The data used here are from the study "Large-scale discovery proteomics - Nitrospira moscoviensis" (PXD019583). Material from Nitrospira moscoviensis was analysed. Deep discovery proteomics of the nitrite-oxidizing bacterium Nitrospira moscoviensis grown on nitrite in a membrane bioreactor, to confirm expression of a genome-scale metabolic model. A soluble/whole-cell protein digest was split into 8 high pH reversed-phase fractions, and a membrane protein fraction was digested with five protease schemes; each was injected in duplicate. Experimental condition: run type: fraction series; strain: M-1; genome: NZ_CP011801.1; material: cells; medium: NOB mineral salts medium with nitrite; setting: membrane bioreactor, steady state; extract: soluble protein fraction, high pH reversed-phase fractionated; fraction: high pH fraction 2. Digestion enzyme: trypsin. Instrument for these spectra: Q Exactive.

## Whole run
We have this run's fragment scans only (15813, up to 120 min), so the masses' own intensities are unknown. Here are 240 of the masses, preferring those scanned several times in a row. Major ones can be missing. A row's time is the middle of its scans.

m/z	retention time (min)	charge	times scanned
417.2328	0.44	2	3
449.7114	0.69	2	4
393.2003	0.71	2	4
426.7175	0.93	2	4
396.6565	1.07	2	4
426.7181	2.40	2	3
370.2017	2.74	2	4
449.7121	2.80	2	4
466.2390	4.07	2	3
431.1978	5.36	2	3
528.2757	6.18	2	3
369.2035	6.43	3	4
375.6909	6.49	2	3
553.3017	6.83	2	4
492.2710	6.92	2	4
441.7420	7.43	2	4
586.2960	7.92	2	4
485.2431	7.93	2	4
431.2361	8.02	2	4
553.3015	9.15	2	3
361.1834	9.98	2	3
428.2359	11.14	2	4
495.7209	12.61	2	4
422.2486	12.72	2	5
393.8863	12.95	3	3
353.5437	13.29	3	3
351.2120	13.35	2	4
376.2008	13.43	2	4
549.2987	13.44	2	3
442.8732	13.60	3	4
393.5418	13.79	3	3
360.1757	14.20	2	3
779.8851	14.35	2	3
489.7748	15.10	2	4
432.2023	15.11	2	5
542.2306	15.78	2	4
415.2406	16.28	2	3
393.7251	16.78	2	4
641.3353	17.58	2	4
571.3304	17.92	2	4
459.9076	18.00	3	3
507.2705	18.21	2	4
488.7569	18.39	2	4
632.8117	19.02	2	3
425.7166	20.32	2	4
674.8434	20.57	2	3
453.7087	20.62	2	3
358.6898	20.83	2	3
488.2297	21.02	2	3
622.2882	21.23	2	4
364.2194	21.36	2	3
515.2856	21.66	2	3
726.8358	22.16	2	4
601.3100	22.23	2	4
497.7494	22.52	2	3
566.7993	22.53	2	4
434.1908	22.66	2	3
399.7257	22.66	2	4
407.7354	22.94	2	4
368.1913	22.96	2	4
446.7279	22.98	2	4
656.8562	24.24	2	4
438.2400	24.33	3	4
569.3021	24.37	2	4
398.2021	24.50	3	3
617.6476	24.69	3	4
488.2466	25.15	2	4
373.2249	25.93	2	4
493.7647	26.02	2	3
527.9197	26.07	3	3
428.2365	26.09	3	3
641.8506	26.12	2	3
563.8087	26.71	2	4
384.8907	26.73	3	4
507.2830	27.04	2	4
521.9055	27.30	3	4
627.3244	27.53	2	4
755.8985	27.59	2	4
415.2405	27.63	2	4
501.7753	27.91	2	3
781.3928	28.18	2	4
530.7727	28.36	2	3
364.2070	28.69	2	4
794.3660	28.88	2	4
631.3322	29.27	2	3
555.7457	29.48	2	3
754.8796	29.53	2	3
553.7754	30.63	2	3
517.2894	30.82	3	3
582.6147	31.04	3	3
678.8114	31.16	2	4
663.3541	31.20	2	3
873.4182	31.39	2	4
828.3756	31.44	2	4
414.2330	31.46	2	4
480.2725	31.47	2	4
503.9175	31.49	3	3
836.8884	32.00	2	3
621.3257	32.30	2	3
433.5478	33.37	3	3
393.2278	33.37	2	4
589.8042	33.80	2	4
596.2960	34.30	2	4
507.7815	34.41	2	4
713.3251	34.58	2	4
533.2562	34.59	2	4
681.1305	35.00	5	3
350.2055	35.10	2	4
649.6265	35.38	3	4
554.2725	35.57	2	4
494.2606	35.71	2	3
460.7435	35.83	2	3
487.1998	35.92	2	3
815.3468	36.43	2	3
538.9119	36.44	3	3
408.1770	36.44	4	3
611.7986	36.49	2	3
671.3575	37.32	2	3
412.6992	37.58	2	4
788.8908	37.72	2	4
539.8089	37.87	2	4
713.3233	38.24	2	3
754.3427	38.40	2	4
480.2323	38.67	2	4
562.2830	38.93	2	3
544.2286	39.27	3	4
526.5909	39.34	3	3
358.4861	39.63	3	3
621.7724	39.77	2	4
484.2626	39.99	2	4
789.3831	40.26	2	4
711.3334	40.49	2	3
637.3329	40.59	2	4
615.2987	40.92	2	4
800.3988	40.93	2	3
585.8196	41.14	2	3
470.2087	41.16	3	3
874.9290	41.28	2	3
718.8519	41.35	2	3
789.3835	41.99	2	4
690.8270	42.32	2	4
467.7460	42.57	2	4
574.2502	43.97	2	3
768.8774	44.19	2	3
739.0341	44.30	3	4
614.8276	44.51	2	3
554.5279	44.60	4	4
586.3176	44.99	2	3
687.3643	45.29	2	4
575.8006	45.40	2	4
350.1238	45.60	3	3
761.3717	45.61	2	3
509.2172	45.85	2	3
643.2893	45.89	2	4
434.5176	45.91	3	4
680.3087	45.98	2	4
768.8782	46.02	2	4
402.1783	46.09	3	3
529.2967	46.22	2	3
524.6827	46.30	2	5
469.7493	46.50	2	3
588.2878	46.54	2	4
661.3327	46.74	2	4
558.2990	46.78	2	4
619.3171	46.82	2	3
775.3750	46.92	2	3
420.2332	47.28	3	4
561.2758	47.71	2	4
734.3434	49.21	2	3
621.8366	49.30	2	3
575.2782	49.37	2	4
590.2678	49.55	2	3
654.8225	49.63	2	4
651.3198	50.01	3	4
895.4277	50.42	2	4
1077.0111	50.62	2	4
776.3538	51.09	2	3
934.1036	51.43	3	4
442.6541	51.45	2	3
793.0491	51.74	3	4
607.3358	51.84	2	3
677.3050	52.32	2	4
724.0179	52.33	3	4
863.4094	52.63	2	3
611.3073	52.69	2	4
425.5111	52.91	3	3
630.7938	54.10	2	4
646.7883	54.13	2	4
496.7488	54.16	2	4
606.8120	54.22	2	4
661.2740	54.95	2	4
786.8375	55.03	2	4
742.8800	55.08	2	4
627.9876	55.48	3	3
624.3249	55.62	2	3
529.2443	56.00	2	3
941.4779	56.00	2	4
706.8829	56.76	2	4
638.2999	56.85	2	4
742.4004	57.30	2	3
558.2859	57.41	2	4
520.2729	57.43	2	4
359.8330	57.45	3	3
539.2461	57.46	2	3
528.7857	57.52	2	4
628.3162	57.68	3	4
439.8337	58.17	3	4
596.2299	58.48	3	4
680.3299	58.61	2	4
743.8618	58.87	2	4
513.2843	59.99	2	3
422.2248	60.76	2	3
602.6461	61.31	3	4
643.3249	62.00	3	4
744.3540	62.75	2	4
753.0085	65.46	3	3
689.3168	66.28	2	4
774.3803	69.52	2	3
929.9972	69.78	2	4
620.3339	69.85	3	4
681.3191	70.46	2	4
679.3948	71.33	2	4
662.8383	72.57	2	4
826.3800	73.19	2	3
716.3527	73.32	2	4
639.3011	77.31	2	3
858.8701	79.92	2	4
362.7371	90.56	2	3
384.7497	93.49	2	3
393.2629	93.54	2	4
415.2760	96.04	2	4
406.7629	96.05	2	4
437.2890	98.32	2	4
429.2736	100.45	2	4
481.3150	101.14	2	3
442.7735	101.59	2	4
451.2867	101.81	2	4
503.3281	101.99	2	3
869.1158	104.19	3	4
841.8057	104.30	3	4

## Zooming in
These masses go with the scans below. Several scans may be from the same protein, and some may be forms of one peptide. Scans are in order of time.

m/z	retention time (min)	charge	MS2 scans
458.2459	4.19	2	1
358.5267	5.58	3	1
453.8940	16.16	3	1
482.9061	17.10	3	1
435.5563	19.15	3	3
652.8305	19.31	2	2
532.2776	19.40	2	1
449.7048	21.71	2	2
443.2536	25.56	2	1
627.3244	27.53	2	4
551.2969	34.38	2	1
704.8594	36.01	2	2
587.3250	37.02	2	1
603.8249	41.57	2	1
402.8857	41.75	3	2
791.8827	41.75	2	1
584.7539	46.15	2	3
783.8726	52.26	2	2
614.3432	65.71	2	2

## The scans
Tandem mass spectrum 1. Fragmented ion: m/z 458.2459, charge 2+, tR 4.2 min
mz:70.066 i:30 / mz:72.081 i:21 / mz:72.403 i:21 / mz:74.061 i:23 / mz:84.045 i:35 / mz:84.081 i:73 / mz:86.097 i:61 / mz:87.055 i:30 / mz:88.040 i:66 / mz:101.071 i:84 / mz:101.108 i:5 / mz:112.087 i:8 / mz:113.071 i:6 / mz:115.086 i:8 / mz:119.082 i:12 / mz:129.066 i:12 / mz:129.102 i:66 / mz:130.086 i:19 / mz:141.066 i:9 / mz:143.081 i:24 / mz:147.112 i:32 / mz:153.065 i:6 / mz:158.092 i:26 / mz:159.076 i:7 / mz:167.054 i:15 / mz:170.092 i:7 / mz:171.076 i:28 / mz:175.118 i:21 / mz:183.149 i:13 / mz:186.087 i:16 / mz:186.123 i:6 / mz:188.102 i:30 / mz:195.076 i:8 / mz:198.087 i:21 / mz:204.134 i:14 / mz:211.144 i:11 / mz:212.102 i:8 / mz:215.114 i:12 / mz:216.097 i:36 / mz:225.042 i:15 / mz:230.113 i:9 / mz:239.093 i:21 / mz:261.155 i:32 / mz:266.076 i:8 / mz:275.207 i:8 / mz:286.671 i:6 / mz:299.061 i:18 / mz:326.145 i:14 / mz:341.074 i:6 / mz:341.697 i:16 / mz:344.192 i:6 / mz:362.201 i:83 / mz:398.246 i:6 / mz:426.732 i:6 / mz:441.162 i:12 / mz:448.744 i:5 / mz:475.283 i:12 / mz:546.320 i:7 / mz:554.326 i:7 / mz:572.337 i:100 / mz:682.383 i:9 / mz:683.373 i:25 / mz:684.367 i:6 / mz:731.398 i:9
What each peak is: y1+ (147.112), y2+ (204.134), y3+ (261.155), y4+ (362.201), y5+ (475.283), y6+ (572.337), y6++ (286.671), b2+ (216.097), y1-H2O+ (129.102), y1-NH3+ (130.086), y2-H2O+ (186.123), y4-H2O+ (344.192), y6-H2O+ (554.326), y7-H2O+ (682.383), y7-NH3+ (683.373), y7-H2O++ (341.697), b2-H2O+ (198.087), b3-H2O+ (326.145), a1+ (87.055), a2+ (188.102), internal-TG-H2O (141.066), internal-TG (159.076), internal-PI-CO (183.149), internal-PI (211.144), internal-TQ-H2O (212.102), internal-TQ (230.113), immonium P (70.066), immonium T (74.061), immonium Q-NH3 (84.045), immonium K-NH3 (84.081), immonium L/I (86.097), immonium Q (101.071), immonium K (101.108)
Peptide call: NTQPITGGK
Confidence: 0.99
Protein: Putative Universal stress protein UspA (Modular protein) (NITMOv2_0498, A0A0K2G7V8)

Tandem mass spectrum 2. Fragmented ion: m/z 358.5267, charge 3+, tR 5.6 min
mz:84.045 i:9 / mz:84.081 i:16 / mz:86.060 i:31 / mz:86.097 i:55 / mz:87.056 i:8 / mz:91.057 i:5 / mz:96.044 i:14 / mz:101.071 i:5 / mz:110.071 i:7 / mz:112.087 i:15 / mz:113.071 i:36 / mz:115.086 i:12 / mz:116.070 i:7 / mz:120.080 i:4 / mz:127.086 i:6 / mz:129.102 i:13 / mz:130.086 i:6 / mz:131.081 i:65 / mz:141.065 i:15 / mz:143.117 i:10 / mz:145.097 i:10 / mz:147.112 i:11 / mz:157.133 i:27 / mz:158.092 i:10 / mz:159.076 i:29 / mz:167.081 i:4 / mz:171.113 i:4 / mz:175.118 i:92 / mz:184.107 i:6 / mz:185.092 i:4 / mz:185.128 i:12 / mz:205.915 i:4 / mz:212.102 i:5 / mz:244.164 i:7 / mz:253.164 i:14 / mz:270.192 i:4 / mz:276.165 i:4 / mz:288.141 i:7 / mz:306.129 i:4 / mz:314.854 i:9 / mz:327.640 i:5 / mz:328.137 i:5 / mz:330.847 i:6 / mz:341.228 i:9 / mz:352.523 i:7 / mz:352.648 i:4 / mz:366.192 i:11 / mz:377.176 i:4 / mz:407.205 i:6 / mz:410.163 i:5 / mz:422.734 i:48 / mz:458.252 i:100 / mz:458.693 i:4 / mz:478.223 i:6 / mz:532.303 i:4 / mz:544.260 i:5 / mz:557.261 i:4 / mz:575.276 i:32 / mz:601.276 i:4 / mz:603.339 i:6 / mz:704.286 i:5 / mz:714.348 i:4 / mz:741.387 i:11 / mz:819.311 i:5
What each peak is: y1+ (175.118), y3+ (377.176), y4+ (478.223), y5+ (575.276), y5++ (288.141), y6++ (366.192), y7++ (422.734), y8++ (458.252), b2+ (159.076), y1-NH3+ (158.092), y5-H2O+ (557.261), y6-NH3+ (714.348), b2-H2O+ (141.065), b3-H2O+ (212.102), a2+ (131.081), prec-H2O+++ (352.523), internal-AL-CO (157.133), internal-AL (185.128), internal-LR (270.192), internal-ALR (341.228), immonium L/I (86.097), immonium R-NH3 (112.087)
Peptide call: GTALRPTSDR
Confidence: 0.99
Protein: Putative Ribosomal RNA small subunit methyltransferase D (NITMOv2_2053, A0A0K2GBZ6)

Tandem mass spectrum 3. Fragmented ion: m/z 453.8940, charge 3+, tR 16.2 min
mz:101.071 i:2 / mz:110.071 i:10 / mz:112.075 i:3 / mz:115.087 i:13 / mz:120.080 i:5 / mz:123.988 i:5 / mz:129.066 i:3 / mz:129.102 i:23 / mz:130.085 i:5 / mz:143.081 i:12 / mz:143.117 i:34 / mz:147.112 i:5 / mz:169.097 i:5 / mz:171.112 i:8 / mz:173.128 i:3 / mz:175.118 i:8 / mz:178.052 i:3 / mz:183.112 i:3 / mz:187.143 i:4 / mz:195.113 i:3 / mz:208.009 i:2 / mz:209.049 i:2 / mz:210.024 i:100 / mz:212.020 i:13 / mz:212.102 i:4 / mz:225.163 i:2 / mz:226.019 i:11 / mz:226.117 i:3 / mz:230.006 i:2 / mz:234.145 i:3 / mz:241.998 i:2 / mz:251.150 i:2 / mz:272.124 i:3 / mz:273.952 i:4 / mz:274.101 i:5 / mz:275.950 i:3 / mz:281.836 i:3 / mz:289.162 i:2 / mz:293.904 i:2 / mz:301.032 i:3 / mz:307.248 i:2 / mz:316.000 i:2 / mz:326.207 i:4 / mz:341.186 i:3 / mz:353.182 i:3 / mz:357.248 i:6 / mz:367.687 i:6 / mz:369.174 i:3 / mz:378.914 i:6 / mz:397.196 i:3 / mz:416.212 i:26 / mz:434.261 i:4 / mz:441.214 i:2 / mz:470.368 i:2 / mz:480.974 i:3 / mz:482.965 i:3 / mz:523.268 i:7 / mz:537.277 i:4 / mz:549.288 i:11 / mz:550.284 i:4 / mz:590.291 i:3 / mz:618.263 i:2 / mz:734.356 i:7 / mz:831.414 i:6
What each peak is: y1+ (175.118), y3+ (289.162), y5+ (523.268), y7+ (734.356), y7++ (367.687), y8+ (831.414), y8++ (416.212), b2+ (143.081), a2+ (115.087), internal-ADS (274.101), immonium H (110.071)
Peptide call: AAADSIPPNPHGGR
Confidence: 0.65
Protein: Right handed beta helix domain-containing protein (NITMOv2_0314, A0A0K2G816), if the peptide is right

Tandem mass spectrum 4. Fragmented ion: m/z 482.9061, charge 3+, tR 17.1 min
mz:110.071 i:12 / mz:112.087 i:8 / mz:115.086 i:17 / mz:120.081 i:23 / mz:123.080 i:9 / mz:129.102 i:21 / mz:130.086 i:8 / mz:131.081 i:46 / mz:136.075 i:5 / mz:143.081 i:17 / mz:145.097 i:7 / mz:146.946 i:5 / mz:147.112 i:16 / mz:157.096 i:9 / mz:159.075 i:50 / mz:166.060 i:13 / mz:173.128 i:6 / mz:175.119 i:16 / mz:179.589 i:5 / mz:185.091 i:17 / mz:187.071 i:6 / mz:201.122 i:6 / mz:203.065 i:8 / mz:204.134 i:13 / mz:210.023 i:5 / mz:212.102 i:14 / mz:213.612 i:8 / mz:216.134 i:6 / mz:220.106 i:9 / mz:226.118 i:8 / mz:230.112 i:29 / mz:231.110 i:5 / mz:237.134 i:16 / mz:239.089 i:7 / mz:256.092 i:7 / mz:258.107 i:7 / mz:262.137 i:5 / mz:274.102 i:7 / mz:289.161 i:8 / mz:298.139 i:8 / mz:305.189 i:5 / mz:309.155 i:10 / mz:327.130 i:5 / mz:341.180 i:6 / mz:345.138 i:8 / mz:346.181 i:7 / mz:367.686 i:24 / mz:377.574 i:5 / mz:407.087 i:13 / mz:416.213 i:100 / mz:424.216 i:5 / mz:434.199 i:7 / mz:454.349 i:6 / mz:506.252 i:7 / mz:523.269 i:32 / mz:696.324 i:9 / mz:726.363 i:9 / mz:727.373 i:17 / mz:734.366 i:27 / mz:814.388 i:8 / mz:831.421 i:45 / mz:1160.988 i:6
What each peak is: y1+ (175.119), y3+ (289.161), y4++ (213.612), y5+ (523.269), y5++ (262.137), y7+ (734.366), y7++ (367.686), y8+ (831.421), y8++ (416.213), b2+ (159.075), b3+ (230.112), y8-NH3+ (814.388), b3-H2O+ (212.102), a2+ (131.081), internal-AA-CO (115.086), internal-AA (143.081), internal-SI-CO (173.128), internal-AD (187.071), internal-SI (201.122), internal-DS (203.065), internal-ADS-H2O (256.092), internal-AAD (258.107), internal-ADS (274.102), internal-PPN (309.155), internal-AADS (345.138), immonium H (110.071), immonium R-NH3 (112.087)
Peptide call: SAAADSIPPNPHGGR
Confidence: 0.99
Protein: Right handed beta helix domain-containing protein (NITMOv2_0314, A0A0K2G816)

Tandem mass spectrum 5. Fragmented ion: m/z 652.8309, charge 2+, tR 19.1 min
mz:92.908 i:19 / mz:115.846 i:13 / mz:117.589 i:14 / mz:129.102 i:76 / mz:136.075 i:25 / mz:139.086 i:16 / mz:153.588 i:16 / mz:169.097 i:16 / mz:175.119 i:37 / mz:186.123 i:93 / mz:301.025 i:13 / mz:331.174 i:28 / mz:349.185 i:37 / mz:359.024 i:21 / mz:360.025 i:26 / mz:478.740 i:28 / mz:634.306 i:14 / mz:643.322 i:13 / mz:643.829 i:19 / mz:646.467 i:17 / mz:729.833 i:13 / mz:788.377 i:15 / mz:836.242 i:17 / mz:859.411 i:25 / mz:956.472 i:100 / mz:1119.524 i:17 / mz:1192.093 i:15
What each peak is: y1+ (175.119), y6+ (788.377), y7+ (859.411), y8+ (956.472), y8++ (478.740), y9+ (1119.524), b2+ (186.123), b3+ (349.185), b2-NH3+ (169.097), b3-H2O+ (331.174), prec-H2O++ (643.829), immonium Y (136.075)
Peptide call: GKYPAQEEINR
Confidence: 0.99
Protein: uroporphyrinogen-III C-methyltransferase (hemD, A0A0K2GBE6)

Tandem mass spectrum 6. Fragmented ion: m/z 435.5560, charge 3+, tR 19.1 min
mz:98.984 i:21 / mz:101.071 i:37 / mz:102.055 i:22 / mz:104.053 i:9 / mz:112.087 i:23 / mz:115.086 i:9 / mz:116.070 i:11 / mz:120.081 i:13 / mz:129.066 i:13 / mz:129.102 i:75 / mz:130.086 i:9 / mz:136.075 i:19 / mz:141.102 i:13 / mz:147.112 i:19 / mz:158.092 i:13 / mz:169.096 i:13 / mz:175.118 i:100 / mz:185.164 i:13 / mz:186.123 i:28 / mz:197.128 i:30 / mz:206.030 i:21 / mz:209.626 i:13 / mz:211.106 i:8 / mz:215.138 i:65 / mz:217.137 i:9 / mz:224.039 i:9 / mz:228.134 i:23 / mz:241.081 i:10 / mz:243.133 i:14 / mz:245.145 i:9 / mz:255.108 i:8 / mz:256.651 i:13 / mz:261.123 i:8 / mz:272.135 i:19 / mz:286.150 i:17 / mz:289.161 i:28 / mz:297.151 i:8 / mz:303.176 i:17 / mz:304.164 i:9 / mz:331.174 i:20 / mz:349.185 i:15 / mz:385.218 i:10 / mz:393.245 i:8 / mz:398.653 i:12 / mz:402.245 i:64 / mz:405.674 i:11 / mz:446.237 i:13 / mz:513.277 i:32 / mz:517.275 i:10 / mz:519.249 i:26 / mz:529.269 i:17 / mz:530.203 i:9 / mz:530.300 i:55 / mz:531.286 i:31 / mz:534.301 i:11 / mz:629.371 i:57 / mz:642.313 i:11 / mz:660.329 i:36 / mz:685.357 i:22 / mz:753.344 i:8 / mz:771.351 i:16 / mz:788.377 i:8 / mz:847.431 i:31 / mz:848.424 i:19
Same neutral mass as scan 5, at another charge and at about the same time. Recurring here: that scan's b2+, b3+ and y1+.
What each peak is: y1+ (175.118), y2+ (289.161), y3+ (402.245), y4+ (531.286), y5+ (660.329), b2+ (186.123), b3+ (349.185), b4+ (446.237), b5+ (517.275), y1-NH3+ (158.092), y2-NH3+ (272.135), y3-NH3+ (385.218), y4-H2O+ (513.277), y5-H2O+ (642.313), b2-NH3+ (169.096), b3-H2O+ (331.174), immonium Q (101.071), immonium E (102.055), immonium R-NH3 (112.087), immonium Y (136.075)
Peptide call: GKYPAQEEINR
Confidence: 0.99
Protein: uroporphyrinogen-III C-methyltransferase (hemD, A0A0K2GBE6)

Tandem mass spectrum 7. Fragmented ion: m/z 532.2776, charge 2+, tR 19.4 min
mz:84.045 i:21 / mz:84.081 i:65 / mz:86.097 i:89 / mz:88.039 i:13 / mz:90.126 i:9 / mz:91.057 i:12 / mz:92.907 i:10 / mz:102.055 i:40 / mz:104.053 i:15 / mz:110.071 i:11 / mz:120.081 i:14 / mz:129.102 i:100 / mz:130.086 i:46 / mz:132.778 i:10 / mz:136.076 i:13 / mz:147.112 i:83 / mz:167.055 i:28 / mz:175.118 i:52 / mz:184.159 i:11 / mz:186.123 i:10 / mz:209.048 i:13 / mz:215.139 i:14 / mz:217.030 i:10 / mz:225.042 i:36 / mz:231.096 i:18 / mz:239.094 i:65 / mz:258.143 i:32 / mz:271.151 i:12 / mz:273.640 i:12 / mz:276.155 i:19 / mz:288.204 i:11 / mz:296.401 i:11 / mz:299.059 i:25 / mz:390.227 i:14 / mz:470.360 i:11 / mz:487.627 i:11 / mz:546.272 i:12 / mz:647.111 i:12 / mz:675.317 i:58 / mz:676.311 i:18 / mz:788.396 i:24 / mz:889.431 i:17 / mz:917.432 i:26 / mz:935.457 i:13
What each peak is: y1+ (147.112), y2+ (276.155), b2+ (271.151), b4+ (546.272), b4++ (273.640), b5+ (675.317), b6+ (788.396), b7+ (917.432), y1-H2O+ (129.102), y1-NH3+ (130.086), y2-H2O+ (258.143), a3+ (390.227), immonium E-H2O (84.045), immonium K-NH3 (84.081), immonium L/I (86.097), immonium E (102.055), immonium F (120.081)
Peptide call: NRFQELEK
Confidence: 0.80
Protein: HTH HARE-type domain-containing protein (NITMOv2_0042, A0A0K2G697), if the peptide is right

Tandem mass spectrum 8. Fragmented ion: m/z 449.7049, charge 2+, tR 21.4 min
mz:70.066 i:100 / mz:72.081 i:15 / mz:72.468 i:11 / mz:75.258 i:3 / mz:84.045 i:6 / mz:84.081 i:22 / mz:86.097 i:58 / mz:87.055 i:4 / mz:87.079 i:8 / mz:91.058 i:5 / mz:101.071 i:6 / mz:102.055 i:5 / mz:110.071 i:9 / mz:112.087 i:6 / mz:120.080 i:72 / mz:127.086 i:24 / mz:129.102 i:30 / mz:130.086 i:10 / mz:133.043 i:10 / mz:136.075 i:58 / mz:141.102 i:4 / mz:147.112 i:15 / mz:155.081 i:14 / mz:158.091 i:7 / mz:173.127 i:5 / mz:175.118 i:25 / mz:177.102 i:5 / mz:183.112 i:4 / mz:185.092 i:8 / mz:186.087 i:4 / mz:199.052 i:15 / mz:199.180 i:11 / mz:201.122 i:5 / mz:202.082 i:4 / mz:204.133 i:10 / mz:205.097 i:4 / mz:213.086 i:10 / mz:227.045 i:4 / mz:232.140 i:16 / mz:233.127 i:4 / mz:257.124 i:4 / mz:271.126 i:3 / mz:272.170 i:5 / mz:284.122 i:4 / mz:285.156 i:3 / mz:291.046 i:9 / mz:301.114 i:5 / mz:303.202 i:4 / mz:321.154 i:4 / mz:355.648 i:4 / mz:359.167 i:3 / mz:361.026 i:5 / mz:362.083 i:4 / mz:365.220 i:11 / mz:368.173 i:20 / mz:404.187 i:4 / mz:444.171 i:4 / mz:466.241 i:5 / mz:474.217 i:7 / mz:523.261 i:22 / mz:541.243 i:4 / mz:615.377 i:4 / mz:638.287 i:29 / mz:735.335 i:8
What each peak is: y1+ (175.118), y4+ (466.241), y5+ (523.261), y6+ (638.287), y7+ (735.335), y7++ (368.173), y1-NH3+ (158.091), y2-NH3+ (321.154), y7-H2O++ (359.167), a2+ (233.127), internal-GGA (186.087), internal-DGGA (301.114), immonium P (70.066), immonium R-NH3 (112.087), immonium Y (136.075)
Peptide call: YPDGGAYR
Confidence: 0.99
Protein: Histidinol-phosphate aminotransferase (hisC, A0A0K2G736)

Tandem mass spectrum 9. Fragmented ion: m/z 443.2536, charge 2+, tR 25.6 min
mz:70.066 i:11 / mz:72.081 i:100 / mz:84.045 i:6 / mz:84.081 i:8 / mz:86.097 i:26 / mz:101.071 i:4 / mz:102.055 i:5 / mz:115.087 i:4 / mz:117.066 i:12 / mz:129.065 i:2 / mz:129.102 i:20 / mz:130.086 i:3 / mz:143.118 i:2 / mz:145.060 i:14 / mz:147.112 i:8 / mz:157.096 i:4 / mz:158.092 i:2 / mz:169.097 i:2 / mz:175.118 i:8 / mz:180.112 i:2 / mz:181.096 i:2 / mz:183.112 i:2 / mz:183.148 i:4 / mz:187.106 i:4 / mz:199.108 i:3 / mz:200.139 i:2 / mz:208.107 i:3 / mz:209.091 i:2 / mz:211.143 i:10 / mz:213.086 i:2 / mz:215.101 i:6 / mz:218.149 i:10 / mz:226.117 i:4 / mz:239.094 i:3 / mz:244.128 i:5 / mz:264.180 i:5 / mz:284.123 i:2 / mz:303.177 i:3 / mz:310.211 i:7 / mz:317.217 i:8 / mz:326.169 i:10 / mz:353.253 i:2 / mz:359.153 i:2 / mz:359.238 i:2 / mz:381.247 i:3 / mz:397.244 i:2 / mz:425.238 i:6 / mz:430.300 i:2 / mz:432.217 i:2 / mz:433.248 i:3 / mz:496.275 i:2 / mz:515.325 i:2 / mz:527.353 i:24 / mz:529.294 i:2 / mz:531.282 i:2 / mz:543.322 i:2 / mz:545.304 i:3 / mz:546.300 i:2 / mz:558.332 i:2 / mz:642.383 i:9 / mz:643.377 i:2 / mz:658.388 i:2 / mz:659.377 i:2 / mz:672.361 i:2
What each peak is: y1+ (147.112), y2+ (218.149), y3+ (317.217), y4+ (430.300), y5+ (527.353), y5++ (264.180), y6+ (642.383), b2+ (145.060), b3+ (244.128), b4+ (359.153), y1-H2O+ (129.102), y1-NH3+ (130.086), y2-H2O+ (200.139), b3-H2O+ (226.117), a2+ (117.066), internal-GV (157.096), internal-PL-CO (183.148), internal-VD-CO (187.106), internal-PL (211.143), internal-DP (213.086), internal-VD (215.101), internal-PLV (310.211), internal-DPL (326.169), internal-PLVA (381.247), internal-VDPL (425.238), immonium P (70.066), immonium V (72.081), immonium K-NH3 (84.081), immonium L/I (86.097)
Peptide call: SGVDPLVAK
Confidence: 0.99
Protein: NADH-quinone oxidoreductase, membrane subunit M (nuoM, A0A0K2G7K9)

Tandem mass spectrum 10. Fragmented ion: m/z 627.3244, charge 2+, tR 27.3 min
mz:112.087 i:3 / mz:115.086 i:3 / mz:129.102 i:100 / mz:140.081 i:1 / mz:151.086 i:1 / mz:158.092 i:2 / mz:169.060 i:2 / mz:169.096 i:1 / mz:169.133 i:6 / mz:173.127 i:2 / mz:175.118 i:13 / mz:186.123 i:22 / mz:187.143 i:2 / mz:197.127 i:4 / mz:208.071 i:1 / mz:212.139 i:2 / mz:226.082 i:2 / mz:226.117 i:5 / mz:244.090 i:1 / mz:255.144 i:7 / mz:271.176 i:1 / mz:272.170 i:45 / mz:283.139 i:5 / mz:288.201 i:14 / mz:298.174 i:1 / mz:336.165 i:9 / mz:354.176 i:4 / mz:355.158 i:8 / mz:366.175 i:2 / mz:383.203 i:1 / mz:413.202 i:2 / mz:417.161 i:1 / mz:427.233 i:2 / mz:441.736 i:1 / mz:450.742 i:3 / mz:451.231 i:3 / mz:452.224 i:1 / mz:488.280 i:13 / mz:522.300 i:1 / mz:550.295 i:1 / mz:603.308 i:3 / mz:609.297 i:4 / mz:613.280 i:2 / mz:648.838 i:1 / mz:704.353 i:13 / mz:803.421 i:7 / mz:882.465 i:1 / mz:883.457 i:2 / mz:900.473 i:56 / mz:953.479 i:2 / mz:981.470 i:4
What each peak is: none made
Peptide call: unknown

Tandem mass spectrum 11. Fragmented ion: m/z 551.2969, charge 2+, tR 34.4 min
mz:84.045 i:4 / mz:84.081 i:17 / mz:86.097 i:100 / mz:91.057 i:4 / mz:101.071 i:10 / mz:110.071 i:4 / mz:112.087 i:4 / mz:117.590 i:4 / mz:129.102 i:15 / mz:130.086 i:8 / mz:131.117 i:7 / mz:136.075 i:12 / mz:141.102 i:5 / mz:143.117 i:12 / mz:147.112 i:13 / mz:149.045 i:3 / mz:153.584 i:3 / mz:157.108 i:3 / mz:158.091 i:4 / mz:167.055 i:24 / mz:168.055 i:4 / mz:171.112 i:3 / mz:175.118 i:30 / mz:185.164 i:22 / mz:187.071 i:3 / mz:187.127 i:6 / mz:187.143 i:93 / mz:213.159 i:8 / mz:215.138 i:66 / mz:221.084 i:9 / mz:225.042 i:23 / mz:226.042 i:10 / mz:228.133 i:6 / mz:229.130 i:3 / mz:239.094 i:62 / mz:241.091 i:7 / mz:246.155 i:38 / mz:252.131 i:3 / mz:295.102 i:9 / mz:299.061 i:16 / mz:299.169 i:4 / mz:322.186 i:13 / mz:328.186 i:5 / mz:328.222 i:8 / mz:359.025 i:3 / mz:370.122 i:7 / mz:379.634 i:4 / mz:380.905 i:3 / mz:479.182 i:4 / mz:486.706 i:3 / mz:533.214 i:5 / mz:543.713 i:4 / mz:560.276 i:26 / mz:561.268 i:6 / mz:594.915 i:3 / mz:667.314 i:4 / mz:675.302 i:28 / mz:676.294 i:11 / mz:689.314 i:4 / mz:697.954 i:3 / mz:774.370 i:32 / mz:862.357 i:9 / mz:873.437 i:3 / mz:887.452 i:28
What each peak is: y1+ (175.118), y2+ (246.155), y5+ (560.276), y6+ (675.302), y7+ (774.370), y8+ (887.452), b2+ (215.138), b3+ (328.222), y1-H2O+ (157.108), y1-NH3+ (158.091), y2-NH3+ (229.130), a2+ (187.143), internal-IV-CO (185.164), internal-DA (187.071), internal-IV (213.159), internal-IVD (328.186), immonium Q-NH3 (84.045), immonium L/I (86.097), immonium Q (101.071), immonium R-NH3 (112.087)
Peptide call: TLIVDAQDAR
Confidence: 0.99
Protein: Right handed beta helix domain-containing protein (NITMOv2_0314, A0A0K2G816)

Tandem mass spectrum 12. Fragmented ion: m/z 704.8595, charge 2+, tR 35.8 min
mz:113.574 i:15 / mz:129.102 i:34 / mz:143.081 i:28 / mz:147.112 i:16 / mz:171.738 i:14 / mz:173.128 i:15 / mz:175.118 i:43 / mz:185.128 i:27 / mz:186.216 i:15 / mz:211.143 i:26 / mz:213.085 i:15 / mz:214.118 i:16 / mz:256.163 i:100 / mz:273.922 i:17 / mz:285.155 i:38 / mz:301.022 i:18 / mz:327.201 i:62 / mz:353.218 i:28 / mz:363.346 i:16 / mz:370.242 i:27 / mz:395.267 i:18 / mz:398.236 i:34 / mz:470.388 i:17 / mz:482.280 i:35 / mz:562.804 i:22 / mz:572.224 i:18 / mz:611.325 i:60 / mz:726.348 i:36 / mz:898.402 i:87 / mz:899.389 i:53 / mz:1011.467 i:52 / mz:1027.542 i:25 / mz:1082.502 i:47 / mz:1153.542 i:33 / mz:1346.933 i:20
What each peak is: y1+ (175.118), y4+ (482.280), y5+ (611.325), y6+ (726.348), y8+ (898.402), y9+ (1011.467), y10+ (1082.502), y11+ (1153.542), b2+ (143.081), b3+ (256.163), b4+ (327.201), b5+ (398.236), a5+ (370.242), internal-AL (185.128)
Peptide call: AALAALGDDEHVAR
Confidence: 0.99
Protein: Histidinol-phosphate aminotransferase (hisC, A0A0K2G736)

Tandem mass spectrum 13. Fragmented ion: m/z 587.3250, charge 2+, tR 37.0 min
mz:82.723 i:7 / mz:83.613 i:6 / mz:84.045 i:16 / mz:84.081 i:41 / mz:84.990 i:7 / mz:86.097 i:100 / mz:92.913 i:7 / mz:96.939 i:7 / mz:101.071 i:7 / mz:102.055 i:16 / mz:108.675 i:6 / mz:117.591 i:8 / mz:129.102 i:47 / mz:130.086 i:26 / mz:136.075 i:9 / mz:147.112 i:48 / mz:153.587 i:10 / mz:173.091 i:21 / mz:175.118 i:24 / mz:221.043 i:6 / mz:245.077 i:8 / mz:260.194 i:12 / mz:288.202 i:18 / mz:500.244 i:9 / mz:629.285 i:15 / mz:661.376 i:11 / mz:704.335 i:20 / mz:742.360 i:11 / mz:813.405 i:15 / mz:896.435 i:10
What each peak is: y1+ (147.112), y2+ (260.194), b4+ (500.244), b5+ (629.285), b7+ (813.405), y1-H2O+ (129.102), y1-NH3+ (130.086), b8-H2O+ (896.435), internal-AT (173.091), internal-DE (245.077), immonium E-H2O (84.045), immonium K-NH3 (84.081), immonium L/I (86.097), immonium E (102.055)
Peptide call: RLDDEIATIK
Confidence: 0.99
Protein: HTH HARE-type domain-containing protein (NITMOv2_0042, A0A0K2G697)

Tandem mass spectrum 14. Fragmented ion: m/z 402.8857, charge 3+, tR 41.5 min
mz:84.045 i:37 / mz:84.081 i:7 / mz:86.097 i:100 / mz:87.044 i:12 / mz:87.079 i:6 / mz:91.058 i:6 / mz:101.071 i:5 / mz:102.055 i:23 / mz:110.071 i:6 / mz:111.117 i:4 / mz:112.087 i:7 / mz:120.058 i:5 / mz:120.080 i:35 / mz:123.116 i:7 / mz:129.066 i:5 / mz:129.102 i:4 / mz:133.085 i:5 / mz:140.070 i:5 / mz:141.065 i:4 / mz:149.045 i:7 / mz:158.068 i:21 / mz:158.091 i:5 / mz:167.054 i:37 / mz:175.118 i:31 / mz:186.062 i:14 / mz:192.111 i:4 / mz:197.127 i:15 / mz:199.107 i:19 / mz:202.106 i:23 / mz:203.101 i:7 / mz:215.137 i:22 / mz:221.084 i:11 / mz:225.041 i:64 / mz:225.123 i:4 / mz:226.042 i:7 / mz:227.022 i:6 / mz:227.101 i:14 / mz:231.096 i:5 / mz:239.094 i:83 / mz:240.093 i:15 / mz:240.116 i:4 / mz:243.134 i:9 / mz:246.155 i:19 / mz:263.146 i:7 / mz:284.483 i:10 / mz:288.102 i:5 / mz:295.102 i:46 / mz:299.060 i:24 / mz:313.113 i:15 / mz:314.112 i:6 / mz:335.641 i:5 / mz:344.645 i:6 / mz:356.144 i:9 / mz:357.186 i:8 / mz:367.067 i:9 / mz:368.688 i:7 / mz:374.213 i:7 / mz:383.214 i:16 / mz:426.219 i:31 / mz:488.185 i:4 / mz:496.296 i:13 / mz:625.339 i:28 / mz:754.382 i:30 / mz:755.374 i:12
What each peak is: y1+ (175.118), y2+ (246.155), y3+ (383.214), y3++ (192.111), y4+ (496.296), y5+ (625.339), y6+ (754.382), y7++ (426.219), y7+++ (284.483), b2+ (243.134), y1-NH3+ (158.091), y6-H2O++ (368.688), b2-H2O+ (225.123), a1+ (102.055), a2+ (215.137), internal-PEE (356.144), immonium E-H2O (84.045), immonium L/I (86.097), immonium H (110.071), immonium R-NH3 (112.087)
Peptide call: ELLPEELHAR
Confidence: 0.99
Protein: uroporphyrinogen-III C-methyltransferase (hemD, A0A0K2GBE6)

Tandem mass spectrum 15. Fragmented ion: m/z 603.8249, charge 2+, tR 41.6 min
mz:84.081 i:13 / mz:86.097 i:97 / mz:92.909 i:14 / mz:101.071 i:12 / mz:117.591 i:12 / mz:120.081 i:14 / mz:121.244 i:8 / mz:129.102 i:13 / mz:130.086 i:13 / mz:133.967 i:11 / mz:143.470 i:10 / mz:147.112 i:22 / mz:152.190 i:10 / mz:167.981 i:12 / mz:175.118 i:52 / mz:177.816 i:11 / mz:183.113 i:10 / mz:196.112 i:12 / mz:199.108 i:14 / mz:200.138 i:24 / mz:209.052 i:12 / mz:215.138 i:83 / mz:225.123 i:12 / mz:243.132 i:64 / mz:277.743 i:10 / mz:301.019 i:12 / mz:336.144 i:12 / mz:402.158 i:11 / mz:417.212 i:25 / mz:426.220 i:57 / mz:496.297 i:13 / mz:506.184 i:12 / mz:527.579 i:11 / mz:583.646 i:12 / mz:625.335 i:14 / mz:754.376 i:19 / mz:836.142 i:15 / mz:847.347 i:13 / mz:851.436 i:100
Same neutral mass as scan 14, at another charge and at about the same time. The peaks in common include that scan's b2+, y1+, y4+, y5+, y6+ and y7++.
What each peak is: y1+ (175.118), y4+ (496.297), y5+ (625.335), y6+ (754.376), y7+ (851.436), y7++ (426.220), b2+ (243.132), y7-H2O++ (417.212), b2-H2O+ (225.123), a2+ (215.138), immonium L/I (86.097)
Peptide call: ELLPEELHAR
Confidence: 0.99
Protein: uroporphyrinogen-III C-methyltransferase (hemD, A0A0K2GBE6)

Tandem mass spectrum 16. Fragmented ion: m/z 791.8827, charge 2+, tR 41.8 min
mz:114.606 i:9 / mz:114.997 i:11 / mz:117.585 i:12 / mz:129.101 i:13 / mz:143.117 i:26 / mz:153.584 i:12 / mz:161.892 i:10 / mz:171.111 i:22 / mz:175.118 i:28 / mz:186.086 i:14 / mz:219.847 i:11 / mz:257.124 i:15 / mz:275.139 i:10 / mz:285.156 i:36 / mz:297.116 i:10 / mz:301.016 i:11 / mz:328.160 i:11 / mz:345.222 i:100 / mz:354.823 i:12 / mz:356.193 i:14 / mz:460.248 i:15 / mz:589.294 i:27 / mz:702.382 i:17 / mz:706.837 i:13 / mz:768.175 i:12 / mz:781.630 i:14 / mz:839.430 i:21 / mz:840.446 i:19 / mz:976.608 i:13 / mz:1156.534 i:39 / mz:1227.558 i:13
What each peak is: y1+ (175.118), y3+ (345.222), y4+ (460.248), y5+ (589.294), y6+ (702.382), y7+ (839.430), y10+ (1156.534), y11+ (1227.558), y13++ (706.837), b2+ (171.111), b3+ (285.156), b4+ (356.193), a2+ (143.117), internal-NA (186.086), internal-NAA (257.124)
Peptide call: AVNAAGMEHIEN[+0.9840]GLR
Confidence: 0.99
Protein: Histidinol-phosphate aminotransferase (hisC, A0A0K2G736)

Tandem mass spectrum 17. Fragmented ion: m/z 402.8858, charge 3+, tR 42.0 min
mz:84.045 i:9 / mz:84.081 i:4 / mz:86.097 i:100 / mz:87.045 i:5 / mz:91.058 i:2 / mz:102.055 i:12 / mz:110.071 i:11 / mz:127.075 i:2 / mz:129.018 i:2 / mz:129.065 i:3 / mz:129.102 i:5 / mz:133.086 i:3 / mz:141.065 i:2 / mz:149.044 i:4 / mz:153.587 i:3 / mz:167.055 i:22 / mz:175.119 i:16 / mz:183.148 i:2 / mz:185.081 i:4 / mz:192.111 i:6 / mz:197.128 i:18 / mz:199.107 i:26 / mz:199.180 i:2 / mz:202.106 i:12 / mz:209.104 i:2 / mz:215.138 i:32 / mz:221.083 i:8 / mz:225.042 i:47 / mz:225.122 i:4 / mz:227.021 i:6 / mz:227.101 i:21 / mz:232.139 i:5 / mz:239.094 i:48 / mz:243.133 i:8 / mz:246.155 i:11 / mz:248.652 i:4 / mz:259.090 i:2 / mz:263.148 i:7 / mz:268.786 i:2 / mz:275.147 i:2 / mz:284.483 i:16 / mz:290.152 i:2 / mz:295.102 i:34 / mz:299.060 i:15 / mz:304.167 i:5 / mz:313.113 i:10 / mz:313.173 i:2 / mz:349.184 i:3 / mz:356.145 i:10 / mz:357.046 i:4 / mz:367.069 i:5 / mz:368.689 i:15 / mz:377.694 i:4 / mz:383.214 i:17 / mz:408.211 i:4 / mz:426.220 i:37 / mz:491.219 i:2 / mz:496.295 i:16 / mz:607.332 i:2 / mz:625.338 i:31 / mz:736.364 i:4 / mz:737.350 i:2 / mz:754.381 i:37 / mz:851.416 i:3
Same precursor as scan 14 and at about the same time. The peaks in common include scan 14's y2+, y3+, y3++, y4+, y5+, y6+, y7++ and y7+++.
What each peak is: y1+ (175.119), y2+ (246.155), y3+ (383.214), y3++ (192.111), y4+ (496.295), y4++ (248.652), y5+ (625.338), y5++ (313.173), y6+ (754.381), y6++ (377.694), y7++ (426.220), y7+++ (284.483), b2+ (243.133), y5-H2O+ (607.332), y5-H2O++ (304.167), y6-H2O+ (736.364), y6-NH3+ (737.350), y6-H2O++ (368.689), b2-H2O+ (225.122), a1+ (102.055), a2+ (215.138), internal-PE-CO (199.107), internal-HA (209.104), internal-PE (227.101), internal-EE (259.090), internal-PEE (356.145), immonium E-H2O (84.045), immonium L/I (86.097), immonium H (110.071)
Peptide call: ELLPEELHAR
Confidence: 0.99
Protein: uroporphyrinogen-III C-methyltransferase (hemD, A0A0K2GBE6)

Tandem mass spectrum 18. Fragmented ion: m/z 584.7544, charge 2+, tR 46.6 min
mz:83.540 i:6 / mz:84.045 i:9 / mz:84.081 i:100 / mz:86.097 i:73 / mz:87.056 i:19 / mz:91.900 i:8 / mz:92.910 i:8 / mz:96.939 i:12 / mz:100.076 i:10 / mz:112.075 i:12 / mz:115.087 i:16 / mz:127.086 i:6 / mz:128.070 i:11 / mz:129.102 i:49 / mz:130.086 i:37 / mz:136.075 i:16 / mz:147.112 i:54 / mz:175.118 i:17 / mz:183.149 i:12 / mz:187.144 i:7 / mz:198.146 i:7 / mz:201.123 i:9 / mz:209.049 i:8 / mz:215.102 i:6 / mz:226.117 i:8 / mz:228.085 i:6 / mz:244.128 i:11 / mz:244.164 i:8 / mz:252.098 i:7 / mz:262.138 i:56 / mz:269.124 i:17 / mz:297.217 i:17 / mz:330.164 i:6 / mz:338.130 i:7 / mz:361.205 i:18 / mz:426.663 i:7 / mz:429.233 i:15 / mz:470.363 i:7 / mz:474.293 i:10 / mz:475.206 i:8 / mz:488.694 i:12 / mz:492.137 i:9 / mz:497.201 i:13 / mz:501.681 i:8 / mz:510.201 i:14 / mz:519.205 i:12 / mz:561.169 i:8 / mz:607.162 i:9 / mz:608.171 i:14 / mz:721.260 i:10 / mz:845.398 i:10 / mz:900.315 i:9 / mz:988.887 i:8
What each peak is: none made
Peptide call: unidentified

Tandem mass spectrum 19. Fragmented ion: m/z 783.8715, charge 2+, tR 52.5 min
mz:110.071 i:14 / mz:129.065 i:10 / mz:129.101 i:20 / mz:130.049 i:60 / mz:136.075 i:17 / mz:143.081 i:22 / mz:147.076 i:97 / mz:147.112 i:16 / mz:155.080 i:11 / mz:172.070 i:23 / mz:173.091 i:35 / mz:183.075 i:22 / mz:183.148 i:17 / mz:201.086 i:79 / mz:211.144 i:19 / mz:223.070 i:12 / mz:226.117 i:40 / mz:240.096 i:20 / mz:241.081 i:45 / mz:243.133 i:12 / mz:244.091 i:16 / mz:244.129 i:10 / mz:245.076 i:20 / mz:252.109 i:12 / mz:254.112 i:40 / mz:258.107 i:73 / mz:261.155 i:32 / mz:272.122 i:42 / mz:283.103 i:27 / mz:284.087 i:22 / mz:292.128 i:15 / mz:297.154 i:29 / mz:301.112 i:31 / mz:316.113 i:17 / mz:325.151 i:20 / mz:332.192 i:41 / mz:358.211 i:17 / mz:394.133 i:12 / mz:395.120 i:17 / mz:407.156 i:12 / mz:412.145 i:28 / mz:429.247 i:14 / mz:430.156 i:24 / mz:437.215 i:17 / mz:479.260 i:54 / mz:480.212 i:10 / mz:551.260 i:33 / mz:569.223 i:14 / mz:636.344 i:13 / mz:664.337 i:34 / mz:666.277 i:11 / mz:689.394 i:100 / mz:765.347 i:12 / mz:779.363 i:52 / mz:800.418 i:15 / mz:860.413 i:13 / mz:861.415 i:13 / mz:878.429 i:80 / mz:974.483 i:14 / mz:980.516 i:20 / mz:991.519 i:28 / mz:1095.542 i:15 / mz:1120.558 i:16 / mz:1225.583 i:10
What each peak is: y1+ (147.112), y2+ (261.155), y3+ (332.192), y4+ (479.260), y6+ (689.394), y8+ (980.516), y9+ (1095.542), b2+ (201.086), b3+ (272.122), y1-H2O+ (129.101), b2-H2O+ (183.075), b3-H2O+ (254.112), b4-H2O+ (325.151), b6-H2O+ (569.223), a2+ (173.091), a3+ (244.129), internal-AED (316.113), internal-PIF (358.211), internal-DYQ (407.156), internal-PIFA (429.247), immonium Y (136.075)
Peptide call: EAAAEDYQPIFANK
Confidence: 0.99
Protein: Putative Universal stress protein UspA (Modular protein) (NITMOv2_0498, A0A0K2G7V8)

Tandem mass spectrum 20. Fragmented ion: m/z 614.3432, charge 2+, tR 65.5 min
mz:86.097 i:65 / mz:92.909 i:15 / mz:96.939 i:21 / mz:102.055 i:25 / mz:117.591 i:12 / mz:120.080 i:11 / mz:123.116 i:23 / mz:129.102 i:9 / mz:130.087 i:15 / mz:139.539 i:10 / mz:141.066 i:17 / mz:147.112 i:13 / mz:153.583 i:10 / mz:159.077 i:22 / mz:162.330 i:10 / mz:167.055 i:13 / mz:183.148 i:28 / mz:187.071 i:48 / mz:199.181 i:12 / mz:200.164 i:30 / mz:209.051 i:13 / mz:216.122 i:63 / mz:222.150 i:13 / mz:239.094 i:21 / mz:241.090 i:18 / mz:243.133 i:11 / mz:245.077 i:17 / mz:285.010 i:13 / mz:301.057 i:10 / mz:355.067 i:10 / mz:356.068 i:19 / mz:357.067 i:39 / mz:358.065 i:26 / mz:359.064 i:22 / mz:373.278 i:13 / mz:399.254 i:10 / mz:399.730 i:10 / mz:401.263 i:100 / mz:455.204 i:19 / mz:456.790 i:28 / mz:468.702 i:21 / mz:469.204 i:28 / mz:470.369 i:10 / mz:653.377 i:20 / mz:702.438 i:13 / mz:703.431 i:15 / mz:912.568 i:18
What each peak is: y1+ (147.112), y3+ (373.278), y6+ (702.438), y8+ (912.568), y8++ (456.790), b2+ (187.071), y1-H2O+ (129.102), y1-NH3+ (130.087), a2+ (159.077), immonium L/I (86.097), immonium E (102.055)
Peptide call: ADEPLETVLLK
Confidence: 0.99
Protein: Uncharacterized protein (NITMOv2_0793, A0A0K2G8E1)

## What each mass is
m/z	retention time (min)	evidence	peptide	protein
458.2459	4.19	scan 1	NTQPITGGK	Putative Universal stress protein UspA (Modular protein) (A0A0K2G7V8)
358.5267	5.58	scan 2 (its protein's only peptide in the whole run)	GTALRPTSDR	Putative Ribosomal RNA small subunit methyltransferase D (A0A0K2GBZ6) (rests on one peptide)
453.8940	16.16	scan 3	AAADSIPPNPHGGR (uncertain)	Right handed beta helix domain-containing protein (A0A0K2G816), if the peptide is right
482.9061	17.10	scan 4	SAAADSIPPNPHGGR	Right handed beta helix domain-containing protein (A0A0K2G816)
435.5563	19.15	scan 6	GKYPAQEEINR	hemD
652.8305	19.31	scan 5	GKYPAQEEINR	hemD
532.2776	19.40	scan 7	NRFQELEK (uncertain)	HTH HARE-type domain-containing protein (A0A0K2G697), if the peptide is right
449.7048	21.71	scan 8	YPDGGAYR	hisC
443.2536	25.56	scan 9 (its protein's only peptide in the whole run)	SGVDPLVAK	nuoM (rests on one peptide)
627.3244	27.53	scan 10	unassigned	-
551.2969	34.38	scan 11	TLIVDAQDAR	Right handed beta helix domain-containing protein (A0A0K2G816)
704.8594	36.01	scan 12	AALAALGDDEHVAR	hisC
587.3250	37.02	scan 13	RLDDEIATIK	HTH HARE-type domain-containing protein (A0A0K2G697)
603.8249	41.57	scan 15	ELLPEELHAR	hemD
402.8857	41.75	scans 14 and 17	ELLPEELHAR	hemD
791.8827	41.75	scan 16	AVNAAGMEHIEN[+0.9840]GLR	hisC
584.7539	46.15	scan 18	unassigned	-
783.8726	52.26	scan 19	EAAAEDYQPIFANK	Putative Universal stress protein UspA (Modular protein) (A0A0K2G7V8)
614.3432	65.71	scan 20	ADEPLETVLLK	Uncharacterized protein (A0A0K2G8E1)

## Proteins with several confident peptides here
- Scans 1 and 19: 2 peptides of Putative Universal stress protein UspA (Modular protein) (NITMOv2_0498, A0A0K2G7V8). These scans cover residues 163-171 and 568-581 of its 701 residues.
- Scans 4 and 11: 2 peptides of Right handed beta helix domain-containing protein (NITMOv2_0314, A0A0K2G816). These scans cover residues 2-26 of its 265 residues. Scan 3 may belong here too.
- Scans 5, 6, 14, 15 and 17: 2 peptides of uroporphyrinogen-III C-methyltransferase (hemD, A0A0K2GBE6). These scans cover residues 66-76 and 398-407 of its 521 residues.
- Scans 8, 12 and 16: 3 peptides of Histidinol-phosphate aminotransferase (hisC, A0A0K2G736). These scans cover residues 63-70, 262-275 and 278-292 of its 358 residues.